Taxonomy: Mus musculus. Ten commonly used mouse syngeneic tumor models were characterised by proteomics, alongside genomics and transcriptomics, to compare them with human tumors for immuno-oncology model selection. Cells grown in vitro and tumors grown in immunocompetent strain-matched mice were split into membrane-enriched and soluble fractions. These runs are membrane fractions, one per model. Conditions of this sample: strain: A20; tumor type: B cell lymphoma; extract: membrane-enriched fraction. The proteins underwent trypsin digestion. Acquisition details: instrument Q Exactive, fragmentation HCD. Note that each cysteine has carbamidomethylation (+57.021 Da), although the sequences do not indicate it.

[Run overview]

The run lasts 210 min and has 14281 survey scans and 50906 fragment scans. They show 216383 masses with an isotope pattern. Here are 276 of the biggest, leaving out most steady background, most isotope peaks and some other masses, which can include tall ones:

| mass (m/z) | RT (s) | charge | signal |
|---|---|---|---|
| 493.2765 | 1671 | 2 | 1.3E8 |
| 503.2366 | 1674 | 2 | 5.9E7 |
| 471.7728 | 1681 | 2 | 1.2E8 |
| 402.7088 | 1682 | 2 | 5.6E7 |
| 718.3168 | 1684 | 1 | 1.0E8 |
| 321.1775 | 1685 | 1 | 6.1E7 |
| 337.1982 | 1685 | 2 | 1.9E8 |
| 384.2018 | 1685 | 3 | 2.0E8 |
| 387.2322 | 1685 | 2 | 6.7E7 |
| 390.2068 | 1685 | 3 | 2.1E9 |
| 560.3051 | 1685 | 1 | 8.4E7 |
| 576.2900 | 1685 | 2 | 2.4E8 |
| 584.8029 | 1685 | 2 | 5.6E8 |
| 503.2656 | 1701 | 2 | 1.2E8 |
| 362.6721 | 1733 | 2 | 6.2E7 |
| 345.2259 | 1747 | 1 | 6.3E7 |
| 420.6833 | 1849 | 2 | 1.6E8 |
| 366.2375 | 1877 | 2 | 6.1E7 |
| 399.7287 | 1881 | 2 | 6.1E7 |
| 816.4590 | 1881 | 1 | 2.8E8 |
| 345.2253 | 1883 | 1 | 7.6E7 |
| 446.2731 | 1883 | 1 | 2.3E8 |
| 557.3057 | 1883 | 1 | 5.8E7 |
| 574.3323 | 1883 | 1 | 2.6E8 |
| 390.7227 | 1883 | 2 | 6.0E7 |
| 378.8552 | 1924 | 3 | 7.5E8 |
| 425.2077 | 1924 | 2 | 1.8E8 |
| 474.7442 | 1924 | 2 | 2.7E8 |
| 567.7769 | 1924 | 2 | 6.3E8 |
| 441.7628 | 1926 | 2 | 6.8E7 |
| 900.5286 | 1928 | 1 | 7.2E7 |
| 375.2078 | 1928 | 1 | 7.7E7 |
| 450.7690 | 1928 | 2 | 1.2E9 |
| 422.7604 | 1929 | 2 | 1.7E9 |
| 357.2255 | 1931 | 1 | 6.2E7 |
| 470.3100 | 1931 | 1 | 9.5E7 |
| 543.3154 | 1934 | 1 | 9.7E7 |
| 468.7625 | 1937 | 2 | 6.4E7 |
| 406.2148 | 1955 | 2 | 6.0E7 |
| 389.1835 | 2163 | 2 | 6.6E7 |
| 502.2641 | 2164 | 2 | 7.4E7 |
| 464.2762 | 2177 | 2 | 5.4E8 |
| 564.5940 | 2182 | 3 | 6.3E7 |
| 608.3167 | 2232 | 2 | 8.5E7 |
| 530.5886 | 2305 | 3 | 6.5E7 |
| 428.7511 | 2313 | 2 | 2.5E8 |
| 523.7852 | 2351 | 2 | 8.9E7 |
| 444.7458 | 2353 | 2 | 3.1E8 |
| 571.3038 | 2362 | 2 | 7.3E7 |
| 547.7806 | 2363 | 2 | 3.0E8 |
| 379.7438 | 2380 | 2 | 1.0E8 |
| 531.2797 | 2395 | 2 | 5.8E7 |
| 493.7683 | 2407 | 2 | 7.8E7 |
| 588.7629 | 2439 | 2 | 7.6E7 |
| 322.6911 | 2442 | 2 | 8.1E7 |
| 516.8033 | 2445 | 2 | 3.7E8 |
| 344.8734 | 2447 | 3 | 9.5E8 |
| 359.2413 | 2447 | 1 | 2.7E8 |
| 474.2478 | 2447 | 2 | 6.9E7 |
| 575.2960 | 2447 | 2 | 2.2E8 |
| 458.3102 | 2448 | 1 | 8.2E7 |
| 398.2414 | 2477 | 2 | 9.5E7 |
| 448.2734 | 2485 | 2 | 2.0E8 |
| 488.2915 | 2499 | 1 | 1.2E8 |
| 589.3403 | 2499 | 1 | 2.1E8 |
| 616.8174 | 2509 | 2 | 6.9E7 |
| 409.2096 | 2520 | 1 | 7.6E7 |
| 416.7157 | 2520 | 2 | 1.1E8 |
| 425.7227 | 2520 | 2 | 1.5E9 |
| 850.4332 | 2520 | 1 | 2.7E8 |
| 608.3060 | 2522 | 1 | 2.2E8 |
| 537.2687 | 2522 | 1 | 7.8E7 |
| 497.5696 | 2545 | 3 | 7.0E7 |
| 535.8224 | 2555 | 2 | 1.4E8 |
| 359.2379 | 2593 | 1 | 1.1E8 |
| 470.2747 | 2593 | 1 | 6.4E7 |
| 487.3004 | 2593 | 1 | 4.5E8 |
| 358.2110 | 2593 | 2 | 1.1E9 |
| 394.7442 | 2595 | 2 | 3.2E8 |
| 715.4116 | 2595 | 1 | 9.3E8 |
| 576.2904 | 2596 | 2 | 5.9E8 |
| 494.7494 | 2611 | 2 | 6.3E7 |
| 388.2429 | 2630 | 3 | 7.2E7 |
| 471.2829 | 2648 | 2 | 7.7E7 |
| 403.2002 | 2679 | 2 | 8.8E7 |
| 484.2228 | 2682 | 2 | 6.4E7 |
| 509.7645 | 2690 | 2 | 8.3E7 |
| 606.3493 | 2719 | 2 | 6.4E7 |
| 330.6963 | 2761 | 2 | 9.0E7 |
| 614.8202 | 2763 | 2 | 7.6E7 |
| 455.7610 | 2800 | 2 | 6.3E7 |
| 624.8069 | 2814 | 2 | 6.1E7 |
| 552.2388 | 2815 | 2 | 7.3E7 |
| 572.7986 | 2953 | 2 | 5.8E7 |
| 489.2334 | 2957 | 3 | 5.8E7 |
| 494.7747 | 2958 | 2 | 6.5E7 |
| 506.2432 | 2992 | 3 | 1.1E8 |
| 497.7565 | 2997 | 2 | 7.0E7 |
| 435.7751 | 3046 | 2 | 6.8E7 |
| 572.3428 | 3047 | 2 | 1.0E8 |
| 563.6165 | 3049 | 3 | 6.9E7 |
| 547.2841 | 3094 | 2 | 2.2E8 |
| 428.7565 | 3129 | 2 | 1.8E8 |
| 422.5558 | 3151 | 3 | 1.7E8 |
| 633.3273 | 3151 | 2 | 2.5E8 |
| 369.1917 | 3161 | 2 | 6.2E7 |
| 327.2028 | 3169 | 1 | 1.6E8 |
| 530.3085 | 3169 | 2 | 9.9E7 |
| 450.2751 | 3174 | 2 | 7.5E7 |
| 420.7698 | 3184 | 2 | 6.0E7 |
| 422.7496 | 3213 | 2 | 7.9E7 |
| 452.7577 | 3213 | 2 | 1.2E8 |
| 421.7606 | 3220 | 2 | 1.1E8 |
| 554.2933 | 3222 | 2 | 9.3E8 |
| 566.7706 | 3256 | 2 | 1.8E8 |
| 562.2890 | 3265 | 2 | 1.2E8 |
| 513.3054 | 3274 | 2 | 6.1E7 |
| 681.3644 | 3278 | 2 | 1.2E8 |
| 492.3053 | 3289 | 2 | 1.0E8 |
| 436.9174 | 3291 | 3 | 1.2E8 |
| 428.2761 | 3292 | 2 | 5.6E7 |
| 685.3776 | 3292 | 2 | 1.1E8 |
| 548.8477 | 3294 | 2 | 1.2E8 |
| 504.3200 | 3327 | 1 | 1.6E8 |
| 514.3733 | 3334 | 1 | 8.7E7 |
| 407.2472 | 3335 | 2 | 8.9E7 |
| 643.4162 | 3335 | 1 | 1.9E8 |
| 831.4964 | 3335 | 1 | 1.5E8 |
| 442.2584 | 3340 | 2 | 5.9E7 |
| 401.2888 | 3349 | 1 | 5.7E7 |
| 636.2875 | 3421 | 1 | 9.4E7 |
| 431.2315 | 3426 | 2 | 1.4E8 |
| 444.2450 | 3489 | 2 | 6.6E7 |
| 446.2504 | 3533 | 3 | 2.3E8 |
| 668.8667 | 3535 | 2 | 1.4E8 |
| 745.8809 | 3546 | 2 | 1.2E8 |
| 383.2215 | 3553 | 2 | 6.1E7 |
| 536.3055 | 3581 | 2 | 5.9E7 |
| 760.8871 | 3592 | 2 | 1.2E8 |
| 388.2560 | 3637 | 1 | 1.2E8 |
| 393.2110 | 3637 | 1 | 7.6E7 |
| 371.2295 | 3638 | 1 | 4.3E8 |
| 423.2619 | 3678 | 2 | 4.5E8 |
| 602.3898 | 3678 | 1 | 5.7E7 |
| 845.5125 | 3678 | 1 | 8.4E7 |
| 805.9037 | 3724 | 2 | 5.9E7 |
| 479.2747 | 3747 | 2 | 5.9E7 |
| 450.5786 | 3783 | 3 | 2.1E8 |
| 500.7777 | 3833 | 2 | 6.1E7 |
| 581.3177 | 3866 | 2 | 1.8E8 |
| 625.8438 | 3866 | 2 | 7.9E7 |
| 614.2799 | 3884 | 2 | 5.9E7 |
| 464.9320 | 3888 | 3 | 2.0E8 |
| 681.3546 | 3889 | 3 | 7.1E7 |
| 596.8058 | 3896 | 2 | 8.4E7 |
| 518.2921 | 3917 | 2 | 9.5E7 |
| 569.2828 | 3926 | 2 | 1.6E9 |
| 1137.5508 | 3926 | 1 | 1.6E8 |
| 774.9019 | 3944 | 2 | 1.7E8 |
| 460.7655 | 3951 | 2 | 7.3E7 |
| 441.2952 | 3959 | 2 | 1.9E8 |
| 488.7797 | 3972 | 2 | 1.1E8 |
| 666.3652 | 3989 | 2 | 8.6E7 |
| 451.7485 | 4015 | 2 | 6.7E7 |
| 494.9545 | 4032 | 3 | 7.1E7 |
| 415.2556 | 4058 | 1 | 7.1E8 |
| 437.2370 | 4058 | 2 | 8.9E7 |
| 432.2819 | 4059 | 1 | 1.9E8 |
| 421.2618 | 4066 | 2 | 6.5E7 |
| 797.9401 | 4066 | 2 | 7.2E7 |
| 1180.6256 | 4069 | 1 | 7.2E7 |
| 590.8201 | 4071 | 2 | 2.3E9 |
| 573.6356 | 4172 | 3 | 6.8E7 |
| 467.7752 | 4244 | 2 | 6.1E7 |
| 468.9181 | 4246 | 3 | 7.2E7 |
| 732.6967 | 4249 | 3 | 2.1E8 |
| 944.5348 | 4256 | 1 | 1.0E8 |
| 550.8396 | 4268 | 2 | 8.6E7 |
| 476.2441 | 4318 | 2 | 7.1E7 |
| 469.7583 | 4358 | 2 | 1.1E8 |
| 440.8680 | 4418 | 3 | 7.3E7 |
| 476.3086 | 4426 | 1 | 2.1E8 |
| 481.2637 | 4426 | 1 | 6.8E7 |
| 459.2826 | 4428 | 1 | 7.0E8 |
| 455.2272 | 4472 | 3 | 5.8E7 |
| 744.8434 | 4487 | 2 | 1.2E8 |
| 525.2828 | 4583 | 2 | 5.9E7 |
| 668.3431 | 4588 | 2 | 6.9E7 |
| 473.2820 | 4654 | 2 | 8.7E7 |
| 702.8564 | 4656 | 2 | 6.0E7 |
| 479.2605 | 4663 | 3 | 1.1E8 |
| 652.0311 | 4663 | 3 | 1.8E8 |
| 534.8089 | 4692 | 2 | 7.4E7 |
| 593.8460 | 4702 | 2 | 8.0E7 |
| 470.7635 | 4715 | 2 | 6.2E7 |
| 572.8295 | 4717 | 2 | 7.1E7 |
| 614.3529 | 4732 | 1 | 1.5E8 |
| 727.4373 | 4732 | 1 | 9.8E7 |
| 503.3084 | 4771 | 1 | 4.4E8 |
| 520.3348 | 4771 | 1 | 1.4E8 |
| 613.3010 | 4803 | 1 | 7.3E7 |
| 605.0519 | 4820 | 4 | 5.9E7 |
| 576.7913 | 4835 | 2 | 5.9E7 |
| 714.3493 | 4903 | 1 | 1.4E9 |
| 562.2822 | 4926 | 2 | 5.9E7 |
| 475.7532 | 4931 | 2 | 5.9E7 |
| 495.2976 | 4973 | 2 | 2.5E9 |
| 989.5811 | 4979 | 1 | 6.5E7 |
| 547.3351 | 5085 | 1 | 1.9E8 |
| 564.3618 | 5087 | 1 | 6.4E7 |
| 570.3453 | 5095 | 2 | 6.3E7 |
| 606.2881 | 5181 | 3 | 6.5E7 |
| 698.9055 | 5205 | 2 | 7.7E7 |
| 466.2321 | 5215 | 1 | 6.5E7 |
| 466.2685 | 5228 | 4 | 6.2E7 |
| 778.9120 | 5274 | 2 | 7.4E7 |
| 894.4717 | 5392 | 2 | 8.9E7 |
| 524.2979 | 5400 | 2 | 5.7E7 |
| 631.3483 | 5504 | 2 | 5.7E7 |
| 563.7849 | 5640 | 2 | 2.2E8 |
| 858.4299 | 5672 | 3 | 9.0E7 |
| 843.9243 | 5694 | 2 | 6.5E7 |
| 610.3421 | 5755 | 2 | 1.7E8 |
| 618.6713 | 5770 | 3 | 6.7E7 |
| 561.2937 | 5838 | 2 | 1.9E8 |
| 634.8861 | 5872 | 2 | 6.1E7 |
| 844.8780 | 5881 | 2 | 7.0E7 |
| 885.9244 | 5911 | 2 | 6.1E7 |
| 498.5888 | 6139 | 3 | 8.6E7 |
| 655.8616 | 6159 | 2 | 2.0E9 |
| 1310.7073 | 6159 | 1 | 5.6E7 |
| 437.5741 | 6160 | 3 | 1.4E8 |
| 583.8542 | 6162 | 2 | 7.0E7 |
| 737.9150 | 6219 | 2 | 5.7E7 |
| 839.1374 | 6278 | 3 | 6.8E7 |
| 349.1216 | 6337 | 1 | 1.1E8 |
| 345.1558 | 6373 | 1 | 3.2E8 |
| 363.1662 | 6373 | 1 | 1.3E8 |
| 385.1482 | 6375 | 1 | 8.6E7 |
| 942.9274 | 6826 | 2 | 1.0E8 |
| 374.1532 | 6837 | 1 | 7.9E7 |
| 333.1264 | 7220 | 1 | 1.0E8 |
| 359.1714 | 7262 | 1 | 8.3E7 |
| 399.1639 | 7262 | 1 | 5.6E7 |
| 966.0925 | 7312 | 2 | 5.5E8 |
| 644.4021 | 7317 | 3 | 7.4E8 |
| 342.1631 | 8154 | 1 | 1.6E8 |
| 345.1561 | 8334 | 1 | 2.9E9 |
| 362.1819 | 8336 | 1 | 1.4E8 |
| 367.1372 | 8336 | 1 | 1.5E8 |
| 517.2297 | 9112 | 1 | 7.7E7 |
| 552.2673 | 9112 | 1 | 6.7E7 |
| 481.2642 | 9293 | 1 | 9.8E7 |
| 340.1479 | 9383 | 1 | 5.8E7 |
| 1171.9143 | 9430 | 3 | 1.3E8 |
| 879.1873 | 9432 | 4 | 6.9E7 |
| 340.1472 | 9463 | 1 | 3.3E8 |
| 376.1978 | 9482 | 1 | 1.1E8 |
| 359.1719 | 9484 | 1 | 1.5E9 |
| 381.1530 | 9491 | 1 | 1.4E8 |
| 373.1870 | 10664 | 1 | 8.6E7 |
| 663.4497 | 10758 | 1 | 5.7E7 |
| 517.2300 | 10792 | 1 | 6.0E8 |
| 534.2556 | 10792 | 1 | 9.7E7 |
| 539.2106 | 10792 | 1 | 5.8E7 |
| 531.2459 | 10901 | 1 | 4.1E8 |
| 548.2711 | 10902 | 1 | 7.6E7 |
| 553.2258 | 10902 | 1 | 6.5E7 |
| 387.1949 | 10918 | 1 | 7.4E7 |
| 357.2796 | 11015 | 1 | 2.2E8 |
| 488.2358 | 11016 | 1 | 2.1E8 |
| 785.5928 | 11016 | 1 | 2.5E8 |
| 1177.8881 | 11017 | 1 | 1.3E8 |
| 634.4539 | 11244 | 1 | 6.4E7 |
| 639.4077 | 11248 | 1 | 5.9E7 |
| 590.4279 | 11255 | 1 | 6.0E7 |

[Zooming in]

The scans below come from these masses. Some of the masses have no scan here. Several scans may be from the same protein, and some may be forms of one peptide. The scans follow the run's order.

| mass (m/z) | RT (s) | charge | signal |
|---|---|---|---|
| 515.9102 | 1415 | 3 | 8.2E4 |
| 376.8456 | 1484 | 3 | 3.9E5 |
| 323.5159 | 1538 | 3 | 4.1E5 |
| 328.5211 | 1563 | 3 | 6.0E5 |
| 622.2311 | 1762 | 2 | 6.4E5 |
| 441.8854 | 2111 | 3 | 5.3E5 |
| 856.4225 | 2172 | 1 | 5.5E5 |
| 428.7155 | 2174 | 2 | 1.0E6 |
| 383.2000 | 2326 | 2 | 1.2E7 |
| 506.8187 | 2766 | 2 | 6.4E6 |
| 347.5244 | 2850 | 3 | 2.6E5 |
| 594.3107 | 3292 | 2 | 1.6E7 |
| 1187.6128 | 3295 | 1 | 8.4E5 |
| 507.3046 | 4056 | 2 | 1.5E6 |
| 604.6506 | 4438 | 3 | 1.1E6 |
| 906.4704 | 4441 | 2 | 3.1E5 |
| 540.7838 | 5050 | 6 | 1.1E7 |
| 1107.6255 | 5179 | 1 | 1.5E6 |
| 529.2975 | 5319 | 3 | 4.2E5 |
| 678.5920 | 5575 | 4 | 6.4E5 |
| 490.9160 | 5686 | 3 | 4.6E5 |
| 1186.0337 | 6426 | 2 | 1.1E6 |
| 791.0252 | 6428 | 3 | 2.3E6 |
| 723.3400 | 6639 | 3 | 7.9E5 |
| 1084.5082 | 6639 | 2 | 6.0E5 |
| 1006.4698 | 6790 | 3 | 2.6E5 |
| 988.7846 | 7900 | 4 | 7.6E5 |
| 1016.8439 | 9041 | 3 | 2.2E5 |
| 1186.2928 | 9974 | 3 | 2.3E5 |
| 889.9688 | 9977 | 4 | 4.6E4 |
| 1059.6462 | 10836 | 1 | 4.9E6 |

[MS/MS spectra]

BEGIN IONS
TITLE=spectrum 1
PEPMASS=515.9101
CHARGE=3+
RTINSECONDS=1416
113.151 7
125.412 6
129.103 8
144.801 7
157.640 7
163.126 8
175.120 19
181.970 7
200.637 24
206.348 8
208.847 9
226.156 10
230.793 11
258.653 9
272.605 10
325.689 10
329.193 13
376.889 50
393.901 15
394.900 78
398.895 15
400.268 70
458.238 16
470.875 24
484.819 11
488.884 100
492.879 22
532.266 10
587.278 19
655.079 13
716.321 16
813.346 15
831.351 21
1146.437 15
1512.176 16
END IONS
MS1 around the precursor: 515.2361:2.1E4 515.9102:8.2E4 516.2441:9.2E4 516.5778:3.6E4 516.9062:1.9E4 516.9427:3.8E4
Best candidate: RTAEEEDEADPKR, firm
Peak annotations: 175.120 is y1, 200.637 is y3 2+, 329.193 is b3, 400.268 is y3, 458.238 is b4, 587.278 is b5, 716.321 is b6, 813.346 is b7-H2O, 831.351 is b7

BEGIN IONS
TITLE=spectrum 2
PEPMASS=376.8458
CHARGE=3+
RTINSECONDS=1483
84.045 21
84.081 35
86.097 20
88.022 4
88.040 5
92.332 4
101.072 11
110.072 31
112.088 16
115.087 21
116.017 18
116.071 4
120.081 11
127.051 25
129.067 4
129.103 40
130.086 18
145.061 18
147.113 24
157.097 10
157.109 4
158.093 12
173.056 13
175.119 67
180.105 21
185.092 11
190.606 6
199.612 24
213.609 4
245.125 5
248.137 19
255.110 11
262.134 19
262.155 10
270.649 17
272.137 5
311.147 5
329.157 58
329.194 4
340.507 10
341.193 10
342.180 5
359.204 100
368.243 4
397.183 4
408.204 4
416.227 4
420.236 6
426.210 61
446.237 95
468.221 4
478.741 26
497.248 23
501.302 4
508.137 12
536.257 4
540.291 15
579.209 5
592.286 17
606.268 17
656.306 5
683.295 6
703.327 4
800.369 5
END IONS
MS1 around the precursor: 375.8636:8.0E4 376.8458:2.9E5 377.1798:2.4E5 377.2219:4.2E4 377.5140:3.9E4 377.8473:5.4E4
Best candidate: GDRPPCSPSR, firm
Peak annotations: 88.040 is imm. D, 112.088 is imm. R-NH3, 145.061 is a2, 157.097 is SP-CO internal, 157.109 is y1-H2O, 158.093 is y1-NH3, 173.056 is b2, 175.119 is y1, 180.105 is y3 2+, 185.092 is SP internal, 213.609 is b4 2+, 245.125 is y2-NH3, 262.134 is b5 2+, 272.137 is DR internal, 311.147 is b3-H2O, 329.157 is b3, 341.193 is y3-H2O, 342.180 is y3-NH3, 359.204 is y3, 408.204 is b4-H2O, 426.210 is b4, 446.237 is y4, 478.741 is y8 2+, 536.257 is y9 2+, 606.268 is y5, 683.295 is b6, 703.327 is y6, 800.369 is y7

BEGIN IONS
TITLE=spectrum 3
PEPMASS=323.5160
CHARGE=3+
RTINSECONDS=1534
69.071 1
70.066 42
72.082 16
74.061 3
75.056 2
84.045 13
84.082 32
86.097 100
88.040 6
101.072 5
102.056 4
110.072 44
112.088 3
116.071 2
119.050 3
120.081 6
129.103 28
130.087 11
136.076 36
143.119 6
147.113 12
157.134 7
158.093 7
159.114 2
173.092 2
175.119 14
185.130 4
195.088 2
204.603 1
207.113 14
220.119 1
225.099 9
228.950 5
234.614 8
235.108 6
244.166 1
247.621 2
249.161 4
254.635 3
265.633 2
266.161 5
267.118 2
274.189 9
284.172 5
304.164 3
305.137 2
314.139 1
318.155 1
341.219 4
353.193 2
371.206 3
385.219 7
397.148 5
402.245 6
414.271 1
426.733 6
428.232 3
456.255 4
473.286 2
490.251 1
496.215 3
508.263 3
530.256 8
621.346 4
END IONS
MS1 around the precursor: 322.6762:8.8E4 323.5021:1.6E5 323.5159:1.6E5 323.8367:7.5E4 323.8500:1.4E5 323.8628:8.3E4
Best candidate: LAYLHSHK, firm
Peak annotations: 74.061 is y1 2+, 84.082 is imm. K-NH3, 86.097 is imm. L/I, 110.072 is imm. H, 129.103 is y1-H2O, 130.087 is y1-NH3, 136.076 is imm. Y, 147.113 is y1, 157.134 is a2, 185.130 is b2, 207.113 is AY-CO internal, 225.099 is HS internal, 235.108 is AY internal, 254.635 is y4 2+, 266.161 is y2-H2O, 284.172 is y2, 353.193 is y3-H2O, 371.206 is y3, 428.232 is y7 2+, 490.251 is y4-H2O, 508.263 is y4, 621.346 is y5

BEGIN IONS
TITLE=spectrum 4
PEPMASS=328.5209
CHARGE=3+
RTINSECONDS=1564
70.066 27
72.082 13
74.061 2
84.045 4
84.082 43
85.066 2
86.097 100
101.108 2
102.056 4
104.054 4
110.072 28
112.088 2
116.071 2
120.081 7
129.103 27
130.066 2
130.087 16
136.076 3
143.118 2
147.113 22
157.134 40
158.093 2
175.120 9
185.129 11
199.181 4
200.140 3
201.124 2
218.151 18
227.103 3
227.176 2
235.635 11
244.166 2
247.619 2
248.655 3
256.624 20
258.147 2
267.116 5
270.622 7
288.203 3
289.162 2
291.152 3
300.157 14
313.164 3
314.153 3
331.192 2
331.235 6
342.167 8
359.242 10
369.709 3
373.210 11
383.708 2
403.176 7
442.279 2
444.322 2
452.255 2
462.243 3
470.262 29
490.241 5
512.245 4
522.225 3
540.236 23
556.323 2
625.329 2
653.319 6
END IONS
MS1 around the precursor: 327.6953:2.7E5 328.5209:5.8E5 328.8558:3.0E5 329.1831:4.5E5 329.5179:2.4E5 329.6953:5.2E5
Best candidate: MRDHLIAK, firm
Peak annotations: 74.061 is y1 2+, 84.082 is imm. K-NH3, 86.097 is imm. L/I, 101.108 is imm. K, 104.054 is imm. M, 110.072 is imm. H, 112.088 is imm. R-NH3, 129.103 is y1-H2O, 130.087 is y1-NH3, 147.113 is y1, 157.134 is IA-CO internal, 185.129 is IA internal, 199.181 is LI-CO internal, 200.140 is y2-H2O, 201.124 is y2-NH3, 218.151 is y2, 227.176 is LI internal, 270.622 is b4 2+, 331.235 is y3, 383.708 is b6 2+, 403.176 is b3, 444.322 is y4, 512.245 is a4, 522.225 is b4-H2O, 540.236 is b4, 625.329 is a5, 653.319 is b5

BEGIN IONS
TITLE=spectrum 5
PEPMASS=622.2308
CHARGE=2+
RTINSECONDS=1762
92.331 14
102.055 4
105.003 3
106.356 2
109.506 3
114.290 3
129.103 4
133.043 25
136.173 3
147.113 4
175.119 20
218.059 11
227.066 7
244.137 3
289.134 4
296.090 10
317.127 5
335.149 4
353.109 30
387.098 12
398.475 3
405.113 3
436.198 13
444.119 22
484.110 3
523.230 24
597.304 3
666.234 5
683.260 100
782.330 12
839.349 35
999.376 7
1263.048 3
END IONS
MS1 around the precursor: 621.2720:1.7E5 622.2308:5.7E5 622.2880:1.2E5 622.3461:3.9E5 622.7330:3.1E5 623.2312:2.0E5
Best candidate: EDCGVCSTCR, firm
Peak annotations: 102.055 is a1, 133.043 is imm. C(cam), 175.119 is y1, 218.059 is CG internal, 227.066 is b2-H2O, 317.127 is CGV internal, 335.149 is y2, 387.098 is b3-H2O, 436.198 is y3, 444.119 is b4-H2O, 523.230 is y4, 666.234 is y5-NH3, 683.260 is y5, 782.330 is y6, 839.349 is y7, 999.376 is y8

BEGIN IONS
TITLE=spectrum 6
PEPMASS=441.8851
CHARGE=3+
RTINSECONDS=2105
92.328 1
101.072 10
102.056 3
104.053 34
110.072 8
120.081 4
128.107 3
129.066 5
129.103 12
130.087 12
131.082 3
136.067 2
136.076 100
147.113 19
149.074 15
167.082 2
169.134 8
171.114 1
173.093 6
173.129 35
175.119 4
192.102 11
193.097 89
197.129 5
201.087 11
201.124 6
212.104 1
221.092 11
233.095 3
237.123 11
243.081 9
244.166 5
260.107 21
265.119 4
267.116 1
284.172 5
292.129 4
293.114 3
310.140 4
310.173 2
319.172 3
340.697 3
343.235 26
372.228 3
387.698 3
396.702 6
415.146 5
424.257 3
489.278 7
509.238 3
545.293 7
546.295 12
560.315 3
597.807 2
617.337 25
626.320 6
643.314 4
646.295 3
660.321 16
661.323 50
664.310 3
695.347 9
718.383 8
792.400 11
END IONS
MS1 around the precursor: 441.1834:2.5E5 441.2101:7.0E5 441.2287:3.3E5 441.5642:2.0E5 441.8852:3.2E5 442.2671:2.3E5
Best candidate: TVAEMPPAQDHK, good
Peak annotations: 101.072 is imm. Q, 102.056 is imm. E, 104.053 is imm. M, 110.072 is imm. H, 129.103 is y1-H2O, 130.087 is y1-NH3, 147.113 is y1, 173.129 is a2, 201.124 is b2, 244.166 is a3, 284.172 is y2, 387.698 is y7-H2O 2+, 396.702 is y7 2+, 509.238 is PPAQD internal, 646.295 is PPAQDH internal, 695.347 is y6, 792.400 is y7

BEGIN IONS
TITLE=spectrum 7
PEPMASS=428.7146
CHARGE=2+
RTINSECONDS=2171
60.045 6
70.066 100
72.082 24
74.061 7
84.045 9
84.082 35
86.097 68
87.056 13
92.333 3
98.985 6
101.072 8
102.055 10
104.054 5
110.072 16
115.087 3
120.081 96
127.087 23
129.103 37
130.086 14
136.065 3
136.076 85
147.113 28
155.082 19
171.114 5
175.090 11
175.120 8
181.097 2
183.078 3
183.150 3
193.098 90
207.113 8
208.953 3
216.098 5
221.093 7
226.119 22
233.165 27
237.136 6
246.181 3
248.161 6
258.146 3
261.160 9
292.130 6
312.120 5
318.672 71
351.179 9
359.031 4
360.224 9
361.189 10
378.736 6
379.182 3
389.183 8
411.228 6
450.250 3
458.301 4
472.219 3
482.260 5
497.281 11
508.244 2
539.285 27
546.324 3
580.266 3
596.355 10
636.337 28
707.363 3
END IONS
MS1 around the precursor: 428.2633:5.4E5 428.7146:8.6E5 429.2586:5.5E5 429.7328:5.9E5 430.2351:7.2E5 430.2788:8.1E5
Best candidate: GYPGAYTK, firm
Peak annotations: 70.066 is imm. P, 74.061 is imm. T, 84.082 is imm. K-NH3, 127.087 is PG-CO internal, 129.103 is y1-H2O, 130.086 is y1-NH3, 136.076 is imm. Y, 147.113 is y1, 155.082 is PG internal, 193.098 is a2, 221.093 is b2, 226.119 is PGA internal, 248.161 is y2, 292.130 is GAY internal, 318.672 is y6 2+, 389.183 is YPGA internal, 411.228 is y3, 482.260 is y4, 539.285 is y5, 636.337 is y6

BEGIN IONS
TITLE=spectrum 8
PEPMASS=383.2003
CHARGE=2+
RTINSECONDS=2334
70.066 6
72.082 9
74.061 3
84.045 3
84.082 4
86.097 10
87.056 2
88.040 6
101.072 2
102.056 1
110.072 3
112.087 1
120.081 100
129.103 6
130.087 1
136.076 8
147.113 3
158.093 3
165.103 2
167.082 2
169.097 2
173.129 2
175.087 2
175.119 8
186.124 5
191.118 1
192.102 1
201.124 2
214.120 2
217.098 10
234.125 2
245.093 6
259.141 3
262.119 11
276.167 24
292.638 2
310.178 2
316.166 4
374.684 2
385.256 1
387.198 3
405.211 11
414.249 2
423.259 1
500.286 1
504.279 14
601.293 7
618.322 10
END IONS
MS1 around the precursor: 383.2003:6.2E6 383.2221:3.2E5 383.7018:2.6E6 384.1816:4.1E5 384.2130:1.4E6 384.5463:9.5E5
Best candidate: FASVGER, fair
Peak annotations: 72.082 is imm. V, 84.045 is imm. E-H2O, 102.056 is imm. E, 112.087 is imm. R-NH3, 120.081 is imm. F, 158.093 is y1-NH3, 175.119 is y1, 191.118 is a2, 374.684 is p-NH3 2+, 387.198 is b4-H2O, 405.211 is b4, 601.293 is y6-NH3, 618.322 is y6

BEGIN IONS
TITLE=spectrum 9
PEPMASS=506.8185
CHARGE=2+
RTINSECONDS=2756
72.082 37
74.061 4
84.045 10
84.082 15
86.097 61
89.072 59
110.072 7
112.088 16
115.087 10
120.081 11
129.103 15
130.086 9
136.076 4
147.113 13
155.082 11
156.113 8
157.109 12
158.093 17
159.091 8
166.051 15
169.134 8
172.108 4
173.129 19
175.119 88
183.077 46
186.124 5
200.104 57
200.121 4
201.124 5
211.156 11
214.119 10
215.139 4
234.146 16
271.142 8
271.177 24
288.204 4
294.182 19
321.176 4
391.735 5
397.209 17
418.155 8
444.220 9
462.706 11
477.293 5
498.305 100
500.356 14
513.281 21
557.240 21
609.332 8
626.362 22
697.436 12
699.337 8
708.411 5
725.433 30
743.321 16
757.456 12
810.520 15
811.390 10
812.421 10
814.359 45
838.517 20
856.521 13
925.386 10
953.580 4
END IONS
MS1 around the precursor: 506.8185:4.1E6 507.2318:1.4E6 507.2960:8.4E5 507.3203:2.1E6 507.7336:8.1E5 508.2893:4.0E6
Best candidate: RVQELVLR, firm
Peak annotations: 72.082 is imm. V, 84.045 is imm. E-H2O, 86.097 is imm. L/I, 112.088 is imm. R-NH3, 157.109 is y1-H2O, 158.093 is y1-NH3, 175.119 is y1, 271.177 is y2-NH3, 288.204 is y2, 498.305 is p-NH3 2+, 500.356 is y4, 513.281 is b4, 609.332 is b5-NH3, 626.362 is b5, 697.436 is a6, 708.411 is b6-NH3, 725.433 is b6, 757.456 is y6, 810.520 is a7, 838.517 is b7, 856.521 is y7
Another precursor seems to contribute: AQAWCYSK, charge 2, m/z 507.23; its peaks: 147.113 is y1, 200.104 is b2, 234.146 is y2, 271.142 is b3, 397.209 is y3, 557.240 is y4, 743.321 is y5, 814.359 is y6

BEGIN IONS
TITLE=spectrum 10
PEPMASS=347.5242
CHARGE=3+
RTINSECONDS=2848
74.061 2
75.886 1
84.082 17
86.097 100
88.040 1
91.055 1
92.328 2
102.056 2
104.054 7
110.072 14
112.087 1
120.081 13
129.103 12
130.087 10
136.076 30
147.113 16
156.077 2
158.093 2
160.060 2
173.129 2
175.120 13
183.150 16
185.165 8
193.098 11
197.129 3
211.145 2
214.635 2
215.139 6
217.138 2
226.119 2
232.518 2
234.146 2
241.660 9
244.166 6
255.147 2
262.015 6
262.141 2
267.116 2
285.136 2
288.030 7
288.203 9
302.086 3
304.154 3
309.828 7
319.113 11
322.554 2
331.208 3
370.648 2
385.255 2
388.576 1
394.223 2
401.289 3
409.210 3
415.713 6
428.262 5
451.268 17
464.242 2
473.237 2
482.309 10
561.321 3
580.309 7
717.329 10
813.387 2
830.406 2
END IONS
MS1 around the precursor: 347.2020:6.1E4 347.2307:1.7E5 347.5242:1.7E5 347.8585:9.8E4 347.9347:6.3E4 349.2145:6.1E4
Best candidate: LPIGNHFDK, firm
Peak annotations: 74.061 is y1 2+, 84.082 is imm. K-NH3, 86.097 is imm. L/I, 88.040 is imm. D, 110.072 is imm. H, 120.081 is imm. F, 129.103 is y1-H2O, 130.087 is y1-NH3, 147.113 is y1, 183.150 is a2, 211.145 is b2, 262.141 is y2, 285.136 is HF internal, 309.828 is y8 3+, 409.210 is y3, 415.713 is y7 2+, 464.242 is y8 2+, 717.329 is y6, 813.387 is y7-NH3, 830.406 is y7

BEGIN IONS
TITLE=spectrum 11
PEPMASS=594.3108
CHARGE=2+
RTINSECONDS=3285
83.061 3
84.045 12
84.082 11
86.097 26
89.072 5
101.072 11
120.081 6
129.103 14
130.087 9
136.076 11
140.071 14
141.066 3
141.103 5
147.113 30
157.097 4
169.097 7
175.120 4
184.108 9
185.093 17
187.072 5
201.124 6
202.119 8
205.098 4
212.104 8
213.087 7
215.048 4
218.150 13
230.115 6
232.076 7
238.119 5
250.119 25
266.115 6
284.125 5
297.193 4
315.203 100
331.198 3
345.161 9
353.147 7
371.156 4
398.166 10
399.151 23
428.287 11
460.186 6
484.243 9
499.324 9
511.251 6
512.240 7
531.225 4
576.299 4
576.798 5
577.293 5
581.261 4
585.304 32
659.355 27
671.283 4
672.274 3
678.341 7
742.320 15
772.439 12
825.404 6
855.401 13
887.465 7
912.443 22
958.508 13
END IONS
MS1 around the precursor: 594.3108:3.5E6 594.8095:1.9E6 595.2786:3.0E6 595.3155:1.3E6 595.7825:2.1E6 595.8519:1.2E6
Best candidate: QTADICALPAK, firm
Peak annotations: 84.045 is imm. Q-NH3, 84.082 is imm. K-NH3, 86.097 is imm. L/I, 101.072 is a1, 129.103 is y1-H2O, 130.087 is y1-NH3, 141.103 is PA-CO internal, 147.113 is y1, 169.097 is PA internal, 187.072 is AD internal, 201.124 is y2-NH3, 202.119 is a2, 212.104 is b2-H2O, 213.087 is b2-NH3, 218.150 is y2, 230.115 is b2, 232.076 is CA internal, 284.125 is b3-NH3, 297.193 is y3-H2O, 315.203 is y3, 345.161 is ICA internal, 398.166 is b4-H2O, 399.151 is b4-NH3, 428.287 is y4, 460.186 is ADIC internal, 499.324 is y5, 511.251 is b5-H2O, 512.240 is b5-NH3, 585.304 is p-H2O 2+, 659.355 is y6, 671.283 is b6-H2O, 742.320 is b7-H2O, 772.439 is y7, 855.401 is b8-H2O, 887.465 is y8, 958.508 is y9

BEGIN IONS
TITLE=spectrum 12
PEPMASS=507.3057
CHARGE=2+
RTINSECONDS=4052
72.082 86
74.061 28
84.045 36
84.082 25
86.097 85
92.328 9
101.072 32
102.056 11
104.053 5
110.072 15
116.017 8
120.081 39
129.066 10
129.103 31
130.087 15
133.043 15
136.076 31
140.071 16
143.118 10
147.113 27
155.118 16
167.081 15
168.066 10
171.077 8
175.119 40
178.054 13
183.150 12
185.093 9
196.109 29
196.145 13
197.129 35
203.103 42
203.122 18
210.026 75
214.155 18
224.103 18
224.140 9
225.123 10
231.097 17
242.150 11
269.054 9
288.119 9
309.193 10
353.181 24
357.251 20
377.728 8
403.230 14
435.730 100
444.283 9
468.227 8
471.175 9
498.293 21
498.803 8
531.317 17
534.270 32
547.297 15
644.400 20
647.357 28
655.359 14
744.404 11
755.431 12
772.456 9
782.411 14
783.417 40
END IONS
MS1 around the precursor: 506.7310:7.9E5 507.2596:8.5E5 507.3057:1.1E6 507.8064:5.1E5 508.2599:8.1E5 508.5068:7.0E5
Best candidate: QLQLSSPLK, firm
Peak annotations: 84.045 is imm. Q-NH3, 84.082 is imm. K-NH3, 86.097 is imm. L/I, 101.072 is a1, 129.103 is y1-H2O, 130.087 is y1-NH3, 147.113 is y1, 214.155 is a2, 224.140 is b2-H2O, 225.123 is b2-NH3, 242.150 is b2, 353.181 is b3-NH3, 357.251 is y3, 377.728 is y7-H2O 2+, 444.283 is y4, 531.317 is y5, 644.400 is y6, 755.431 is y7-NH3, 772.456 is y7

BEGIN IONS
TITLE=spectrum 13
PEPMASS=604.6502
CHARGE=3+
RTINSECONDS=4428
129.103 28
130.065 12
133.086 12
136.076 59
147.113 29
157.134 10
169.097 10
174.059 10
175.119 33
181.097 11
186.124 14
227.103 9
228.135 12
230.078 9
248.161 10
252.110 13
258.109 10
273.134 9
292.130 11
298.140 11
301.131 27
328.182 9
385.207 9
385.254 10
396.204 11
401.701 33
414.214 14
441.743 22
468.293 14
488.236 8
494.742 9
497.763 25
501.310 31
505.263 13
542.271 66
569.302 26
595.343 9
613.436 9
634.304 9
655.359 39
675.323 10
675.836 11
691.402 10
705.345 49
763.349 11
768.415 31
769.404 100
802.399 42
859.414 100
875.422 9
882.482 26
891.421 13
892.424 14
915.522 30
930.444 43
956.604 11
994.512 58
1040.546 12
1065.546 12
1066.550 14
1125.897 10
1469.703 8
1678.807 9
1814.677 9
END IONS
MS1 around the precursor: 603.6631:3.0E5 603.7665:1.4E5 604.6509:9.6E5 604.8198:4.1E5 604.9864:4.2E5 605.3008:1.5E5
Best candidate: HYLQLNLAGPAEQETK, firm
Peak annotations: 129.103 is y1-H2O, 136.076 is imm. Y, 147.113 is y1, 169.097 is PA internal, 228.135 is LN internal, 248.161 is y2, 258.109 is EQ internal, 273.134 is a2, 298.140 is PAE internal, 301.131 is b2, 328.182 is b5 2+, 385.207 is b6 2+, 396.204 is b3-H2O, 401.701 is y7 2+, 414.214 is b3, 441.743 is b7 2+, 488.236 is y4-NH3, 505.263 is y4, 542.271 is b4, 634.304 is y5, 655.359 is b5, 705.345 is y6, 769.404 is b6, 802.399 is y7, 859.414 is y8, 882.482 is b7, 930.444 is y9

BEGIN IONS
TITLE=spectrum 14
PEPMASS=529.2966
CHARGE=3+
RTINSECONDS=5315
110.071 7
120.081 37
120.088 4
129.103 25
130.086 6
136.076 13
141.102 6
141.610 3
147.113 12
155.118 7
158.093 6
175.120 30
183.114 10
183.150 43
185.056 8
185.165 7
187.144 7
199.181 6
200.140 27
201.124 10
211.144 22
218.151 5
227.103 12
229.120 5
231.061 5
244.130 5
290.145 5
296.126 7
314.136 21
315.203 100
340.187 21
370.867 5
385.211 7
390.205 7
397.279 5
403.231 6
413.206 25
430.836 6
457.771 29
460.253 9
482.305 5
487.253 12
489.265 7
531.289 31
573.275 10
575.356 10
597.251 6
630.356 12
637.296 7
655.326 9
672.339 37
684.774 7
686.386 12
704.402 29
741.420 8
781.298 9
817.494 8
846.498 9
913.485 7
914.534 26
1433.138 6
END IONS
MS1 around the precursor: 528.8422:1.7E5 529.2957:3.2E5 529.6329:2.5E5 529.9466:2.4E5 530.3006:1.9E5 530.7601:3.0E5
Best candidate: KMPESVPLEFIPAK, firm
Peak annotations: 120.081 is imm. F, 129.103 is y1-H2O, 130.086 is y1-NH3, 147.113 is y1, 200.140 is y2-H2O, 201.124 is y2-NH3, 218.151 is y2, 296.126 is PES-H2O internal, 314.136 is PES internal, 315.203 is y3, 340.187 is PLE internal, 390.205 is LEF internal, 413.206 is PESV internal, 457.771 is y8 2+, 487.253 is PLEF internal, 573.275 is b5, 575.356 is y5, 672.339 is b6, 686.386 is y6-H2O, 704.402 is y6, 817.494 is y7, 914.534 is y8

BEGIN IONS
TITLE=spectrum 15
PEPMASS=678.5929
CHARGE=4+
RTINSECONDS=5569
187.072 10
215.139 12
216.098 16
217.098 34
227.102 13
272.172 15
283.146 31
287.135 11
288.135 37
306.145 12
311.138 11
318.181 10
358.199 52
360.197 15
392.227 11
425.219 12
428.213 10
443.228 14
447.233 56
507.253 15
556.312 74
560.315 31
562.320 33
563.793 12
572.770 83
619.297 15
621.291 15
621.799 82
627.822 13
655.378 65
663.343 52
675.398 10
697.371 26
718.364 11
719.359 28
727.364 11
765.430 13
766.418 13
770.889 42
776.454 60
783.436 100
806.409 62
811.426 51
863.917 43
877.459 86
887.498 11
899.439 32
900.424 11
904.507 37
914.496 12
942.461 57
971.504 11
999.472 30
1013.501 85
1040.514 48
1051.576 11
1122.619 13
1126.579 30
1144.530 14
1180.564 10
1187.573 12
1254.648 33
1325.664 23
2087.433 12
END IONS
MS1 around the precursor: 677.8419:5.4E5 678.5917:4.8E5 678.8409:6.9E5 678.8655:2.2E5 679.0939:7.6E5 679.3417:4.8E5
Best candidate: KENALVQMADASQAQLAMNHLSGQR, firm
Peak annotations: 187.072 is AD internal, 216.098 is SQ internal, 287.135 is ASQ internal, 360.197 is y3, 392.227 is b7 2+, 425.219 is b4-H2O, 428.213 is ENAL internal, 443.228 is b4, 447.233 is y4, 507.253 is y9 2+, 556.312 is b5, 560.315 is y5, 563.793 is y10 2+, 621.291 is b12-NH3 2+, 627.822 is y11 2+, 655.378 is b6, 663.343 is y12 2+, 697.371 is y6, 718.364 is y13-H2O 2+, 719.359 is y20 3+, 727.364 is y13 2+, 765.430 is b7-H2O, 766.418 is b7-NH3, 770.889 is y14 2+, 783.436 is b7, 806.409 is y15 2+, 811.426 is y7, 863.917 is y16 2+, 899.439 is y17 2+, 942.461 is y8, 999.472 is b19-NH3 2+, 1013.501 is y9, 1126.579 is y10, 1254.648 is y11, 1325.664 is y12

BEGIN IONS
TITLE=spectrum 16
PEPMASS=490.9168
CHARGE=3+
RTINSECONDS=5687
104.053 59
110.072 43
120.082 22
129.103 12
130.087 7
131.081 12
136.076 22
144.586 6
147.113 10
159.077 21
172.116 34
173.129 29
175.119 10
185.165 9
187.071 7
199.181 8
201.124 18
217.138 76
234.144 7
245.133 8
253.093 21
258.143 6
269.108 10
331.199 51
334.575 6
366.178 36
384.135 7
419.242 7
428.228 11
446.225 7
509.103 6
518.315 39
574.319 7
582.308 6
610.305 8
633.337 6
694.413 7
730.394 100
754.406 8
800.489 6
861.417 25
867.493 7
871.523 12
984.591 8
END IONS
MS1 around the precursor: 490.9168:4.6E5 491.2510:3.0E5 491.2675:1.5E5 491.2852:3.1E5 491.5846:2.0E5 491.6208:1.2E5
Best candidate: MLIDHMPDVMIR, firm
Peak annotations: 104.053 is imm. M, 110.072 is imm. H, 175.119 is y1, 217.138 is a2, 245.133 is b2, 253.093 is DH internal, 269.108 is HM internal, 366.178 is IDH internal, 384.135 is DHM internal, 419.242 is y3, 518.315 is y4, 582.308 is a5, 610.305 is b5, 633.337 is y5, 730.394 is y6, 861.417 is y7
Another precursor seems to contribute: TGESILALLKDPSK, charge 3, m/z 491.29; its peaks: 147.113 is y1, 159.077 is b2, 234.144 is y2, 331.199 is y3, 446.225 is y4, 574.319 is y5, 800.489 is y7, 871.523 is y8

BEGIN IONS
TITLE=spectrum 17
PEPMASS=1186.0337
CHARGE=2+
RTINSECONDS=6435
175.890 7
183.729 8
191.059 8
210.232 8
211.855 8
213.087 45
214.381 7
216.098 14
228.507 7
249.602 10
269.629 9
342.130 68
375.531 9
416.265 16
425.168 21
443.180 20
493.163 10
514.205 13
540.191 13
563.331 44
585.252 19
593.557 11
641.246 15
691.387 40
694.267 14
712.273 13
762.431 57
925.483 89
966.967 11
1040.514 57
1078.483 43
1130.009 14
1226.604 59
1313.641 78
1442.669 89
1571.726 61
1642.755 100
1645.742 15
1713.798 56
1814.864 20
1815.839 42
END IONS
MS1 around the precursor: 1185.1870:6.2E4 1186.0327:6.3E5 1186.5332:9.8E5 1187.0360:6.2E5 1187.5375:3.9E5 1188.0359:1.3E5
Best candidate: TNPDETAAEESWDYAQFQLR, firm
Peak annotations: 213.087 is PD internal, 216.098 is b2, 342.130 is PDE internal, 416.265 is y3, 443.180 is PDET internal, 540.191 is b5-NH3, 563.331 is y4, 585.252 is PDETAA internal, 641.246 is b6-NH3, 691.387 is y5, 712.273 is b7-NH3, 762.431 is y6, 925.483 is y7, 1040.514 is y8, 1078.483 is y18 2+, 1226.604 is y9, 1313.641 is y10, 1442.669 is y11, 1571.726 is y12, 1642.755 is y13, 1713.798 is y14, 1814.864 is y15

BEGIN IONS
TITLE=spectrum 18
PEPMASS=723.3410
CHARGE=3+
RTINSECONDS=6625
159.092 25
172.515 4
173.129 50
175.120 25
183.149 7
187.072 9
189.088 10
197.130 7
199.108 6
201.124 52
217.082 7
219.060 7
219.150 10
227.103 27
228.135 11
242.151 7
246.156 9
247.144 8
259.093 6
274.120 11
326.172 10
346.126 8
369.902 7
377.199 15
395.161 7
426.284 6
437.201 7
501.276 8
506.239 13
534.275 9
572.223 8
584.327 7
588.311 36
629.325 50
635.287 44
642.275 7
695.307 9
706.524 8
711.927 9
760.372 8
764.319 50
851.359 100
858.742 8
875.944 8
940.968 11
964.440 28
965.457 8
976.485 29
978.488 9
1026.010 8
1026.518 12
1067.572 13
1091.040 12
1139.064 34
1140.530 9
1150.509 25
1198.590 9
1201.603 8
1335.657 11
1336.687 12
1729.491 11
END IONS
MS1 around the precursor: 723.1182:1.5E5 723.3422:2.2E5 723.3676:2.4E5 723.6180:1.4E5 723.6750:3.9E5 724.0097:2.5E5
Best candidate: VFSWLQQEGELSEEEMAR, firm
Peak annotations: 159.092 is imm. W, 175.120 is y1, 219.150 is a2, 246.156 is y2, 247.144 is b2, 346.126 is SEE internal, 377.199 is y3, 506.239 is y4, 534.275 is FSWL internal, 635.287 is y5, 695.307 is y12-H2O 2+, 764.319 is y6, 851.359 is y7, 964.440 is y8, 1150.509 is y10

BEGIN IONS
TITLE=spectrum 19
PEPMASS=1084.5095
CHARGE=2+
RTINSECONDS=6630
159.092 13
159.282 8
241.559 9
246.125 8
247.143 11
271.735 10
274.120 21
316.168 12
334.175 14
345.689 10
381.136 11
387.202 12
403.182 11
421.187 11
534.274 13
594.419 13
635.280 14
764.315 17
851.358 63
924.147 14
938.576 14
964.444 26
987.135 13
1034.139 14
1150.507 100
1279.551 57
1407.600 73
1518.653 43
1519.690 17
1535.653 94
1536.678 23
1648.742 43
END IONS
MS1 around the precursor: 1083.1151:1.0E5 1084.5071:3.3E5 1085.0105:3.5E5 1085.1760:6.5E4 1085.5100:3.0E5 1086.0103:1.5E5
Same neutral mass as scan 18, in a different charge state and at about the same time. The peaks in common include scan 18's b2, y5, y6, y7, y8 and y10.
Best candidate: VFSWLQQEGELSEEEMAR, firm
Peak annotations: 159.092 is imm. W, 246.125 is SW-CO internal, 247.143 is b2, 274.120 is SW internal, 316.168 is b3-H2O, 334.175 is b3, 387.202 is SWL internal, 421.187 is FSW internal, 635.280 is y5, 764.315 is y6, 851.358 is y7, 964.444 is y8, 1150.507 is y10, 1279.551 is y11, 1407.600 is y12, 1518.653 is y13-NH3, 1535.653 is y13, 1648.742 is y14

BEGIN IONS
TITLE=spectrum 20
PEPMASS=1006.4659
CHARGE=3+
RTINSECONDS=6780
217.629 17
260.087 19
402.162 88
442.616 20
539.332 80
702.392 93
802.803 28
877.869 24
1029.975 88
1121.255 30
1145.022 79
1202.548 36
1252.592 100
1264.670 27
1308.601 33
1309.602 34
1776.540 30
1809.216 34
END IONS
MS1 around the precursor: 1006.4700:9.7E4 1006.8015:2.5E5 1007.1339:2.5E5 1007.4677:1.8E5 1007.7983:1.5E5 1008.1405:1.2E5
Best candidate: SGDAAIVDMVPGKPMCVESFSDYPPLGR plus a sodium ion in place of a proton (+21.982 Da), site not determined, tentative
Peak annotations: 260.087 is b3, 402.162 is b5, 539.332 is y5, 702.392 is y6, 1029.975 is y18 2+, 1145.022 is y20 2+, 1202.548 is y21 2+, 1308.601 is y23 2+

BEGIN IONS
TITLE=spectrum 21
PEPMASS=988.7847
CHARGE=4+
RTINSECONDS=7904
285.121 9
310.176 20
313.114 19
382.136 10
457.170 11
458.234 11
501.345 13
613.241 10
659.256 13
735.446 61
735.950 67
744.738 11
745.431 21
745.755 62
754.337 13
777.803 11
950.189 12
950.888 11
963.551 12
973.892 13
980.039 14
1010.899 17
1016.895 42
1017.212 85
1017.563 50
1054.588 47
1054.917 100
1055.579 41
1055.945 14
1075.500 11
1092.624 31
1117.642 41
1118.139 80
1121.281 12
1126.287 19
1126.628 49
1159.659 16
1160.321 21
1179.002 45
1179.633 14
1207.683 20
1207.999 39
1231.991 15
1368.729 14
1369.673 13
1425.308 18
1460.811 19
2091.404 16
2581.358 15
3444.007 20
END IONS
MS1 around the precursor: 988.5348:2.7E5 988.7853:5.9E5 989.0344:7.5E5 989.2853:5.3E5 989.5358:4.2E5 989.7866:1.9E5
Best candidate: DGSASGTTLLEALDCILPPTRPTDKPLRLPLQDVYK selected as M+1, fair; DGSASGTTLLEALDCILPPTRPTDKPLRLPLQ(deam)DVYK, speculative
Peak annotations under the best match: 310.176 is y2, 313.114 is b4-H2O, 457.170 is b6-H2O, 659.256 is b8-H2O, 735.446 is y12 2+, 735.950 is y12 2+ isotope, 745.431 is y19 3+, 950.189 is y24 3+, 973.892 is y25 3+, 1016.895 is y26 3+, 1054.588 is y27 3+, 1054.917 is y27 3+ isotope, 1117.642 is y19 2+, 1118.139 is y19 2+ isotope, 1159.659 is y30 3+, 1207.683 is y32 3+

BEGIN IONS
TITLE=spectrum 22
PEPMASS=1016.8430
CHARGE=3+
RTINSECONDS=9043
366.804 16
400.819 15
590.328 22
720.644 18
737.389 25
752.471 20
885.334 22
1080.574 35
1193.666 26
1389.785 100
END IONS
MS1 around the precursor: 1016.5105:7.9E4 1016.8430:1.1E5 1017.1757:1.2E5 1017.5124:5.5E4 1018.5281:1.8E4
Best candidate: DDVSETTPAEEIGGVGTPVITEIFSLGGTR selected as M+1, tentative
Peak annotations: 590.328 is y6, 737.389 is y7, 1080.574 is y10, 1193.666 is y11, 1389.785 is y13

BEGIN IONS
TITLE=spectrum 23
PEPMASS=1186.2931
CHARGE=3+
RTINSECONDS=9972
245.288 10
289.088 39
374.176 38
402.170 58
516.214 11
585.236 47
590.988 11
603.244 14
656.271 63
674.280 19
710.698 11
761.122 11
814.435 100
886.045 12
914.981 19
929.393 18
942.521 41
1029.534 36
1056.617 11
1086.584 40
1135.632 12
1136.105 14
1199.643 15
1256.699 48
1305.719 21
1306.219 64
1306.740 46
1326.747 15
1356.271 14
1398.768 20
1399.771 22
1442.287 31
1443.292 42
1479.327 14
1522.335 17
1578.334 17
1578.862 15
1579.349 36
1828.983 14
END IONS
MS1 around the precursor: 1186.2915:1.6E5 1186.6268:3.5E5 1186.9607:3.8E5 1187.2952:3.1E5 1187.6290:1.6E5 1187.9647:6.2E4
Best candidate: (ac)-MDLNSASSVVLQVLTQATSQDTAVLKPAEEQLK, good
Peak annotations: 289.088 is b2, 374.176 is a3, 402.170 is b3, 516.214 is b4, 585.236 is b5-H2O, 603.244 is b5, 656.271 is b6-H2O, 674.280 is b6, 814.435 is y7, 914.981 is y17 2+, 929.393 is b9-H2O, 942.521 is y8, 1029.534 is y19 2+, 1135.632 is y21 2+, 1199.643 is y22 2+, 1305.719 is y24 2+, 1306.219 is y24 2+ isotope, 1326.747 is y12, 1398.768 is y26 2+, 1442.287 is y27 2+, 1578.334 is y30 2+, 1828.983 is y17

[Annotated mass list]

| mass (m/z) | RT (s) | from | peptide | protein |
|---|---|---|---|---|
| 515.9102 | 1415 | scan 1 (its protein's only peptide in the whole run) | RTAEEEDEADPKR | Ptms (rests on one peptide) |
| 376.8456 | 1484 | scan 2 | GDRPPCSPSR | Ptbp3 |
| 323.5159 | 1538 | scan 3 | LAYLHSHK | Iqgap1 |
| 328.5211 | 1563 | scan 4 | MRDHLIAK | Srpra |
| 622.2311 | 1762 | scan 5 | EDCGVCSTCR | Mbd1 |
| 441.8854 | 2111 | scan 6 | TVAEMPPAQDHK | Gart |
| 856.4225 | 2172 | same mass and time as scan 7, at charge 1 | GYPGAYTK | Gart |
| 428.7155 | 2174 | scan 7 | GYPGAYTK | Gart |
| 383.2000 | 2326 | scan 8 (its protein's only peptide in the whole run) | FASVGER (uncertain) | Dysf, if the peptide is right (rests on one peptide) |
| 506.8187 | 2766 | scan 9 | RVQELVLR | Cd37 |
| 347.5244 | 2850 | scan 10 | LPIGNHFDK | Ndufaf4 |
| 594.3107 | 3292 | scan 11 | QTADICALPAK | Cd37 |
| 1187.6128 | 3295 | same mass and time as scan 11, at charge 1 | QTADICALPAK | Cd37 |
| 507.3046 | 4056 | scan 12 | QLQLSSPLK | Mbd1 |
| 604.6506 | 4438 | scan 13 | HYLQLNLAGPAEQETK | Slc29a1 |
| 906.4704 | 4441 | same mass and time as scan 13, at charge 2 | HYLQLNLAGPAEQETK | Slc29a1 |
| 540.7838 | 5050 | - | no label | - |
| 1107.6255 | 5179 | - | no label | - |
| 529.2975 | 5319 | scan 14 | KMPESVPLEFIPAK | Noc4l |
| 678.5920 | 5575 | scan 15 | KENALVQMADASQAQLAMNHLSGQR | Ptbp3 |
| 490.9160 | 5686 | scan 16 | MLIDHMPDVMIR | Daglb |
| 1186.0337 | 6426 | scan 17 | TNPDETAAEESWDYAQFQLR | Cd37 |
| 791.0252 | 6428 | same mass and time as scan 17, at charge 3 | TNPDETAAEESWDYAQFQLR | Cd37 |
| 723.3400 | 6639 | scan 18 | VFSWLQQEGELSEEEMAR | Gart |
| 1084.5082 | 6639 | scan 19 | VFSWLQQEGELSEEEMAR | Gart |
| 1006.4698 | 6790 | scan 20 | SGDAAIVDMVPGKPMCVESFSDYPPLGR plus a sodium ion in place of a proton (+21.982 Da), site not determined (only a guess) | Eef1a1, if the peptide is right |
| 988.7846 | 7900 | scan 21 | DGSASGTTLLEALDCILPPTRPTDKPLRLPLQDVYK selected as M+1 (uncertain) | Eef1a1 |
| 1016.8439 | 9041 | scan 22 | DDVSETTPAEEIGGVGTPVITEIFSLGGTR selected as M+1 (uncertain) | Mbd1, if the peptide is right |
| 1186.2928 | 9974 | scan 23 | (ac)-MDLNSASSVVLQVLTQATSQDTAVLKPAEEQLK | Ipo11 |
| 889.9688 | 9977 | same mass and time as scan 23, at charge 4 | (ac)-MDLNSASSVVLQVLTQATSQDTAVLKPAEEQLK | Ipo11 |
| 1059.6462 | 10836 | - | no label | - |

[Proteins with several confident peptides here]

- Scans 2 and 15: 2 peptides of Polypyrimidine tract-binding protein 3 (Ptbp3, Q8BHD7). These scans cover residues 21-30 and 366-390 of its 523 residues.
- Scans 5 and 12: 2 peptides of Methyl-CpG-binding domain protein 1 (Mbd1, Q9Z2E2). These scans cover residues 204-213 and 435-443 of its 636 residues. Scan 22 may belong here too.
- Scans 6, 7, 18 and 19: 3 peptides of Trifunctional purine biosynthetic protein adenosine-3 (Gart, Q64737). These scans cover residues 208-219, 343-350 and 712-729 of its 1010 residues.
- Scans 9, 11 and 17: 3 peptides of Leukocyte antigen CD37 (Cd37, Q61470). These scans cover residues 118-125, 132-151 and 212-222 of its 281 residues.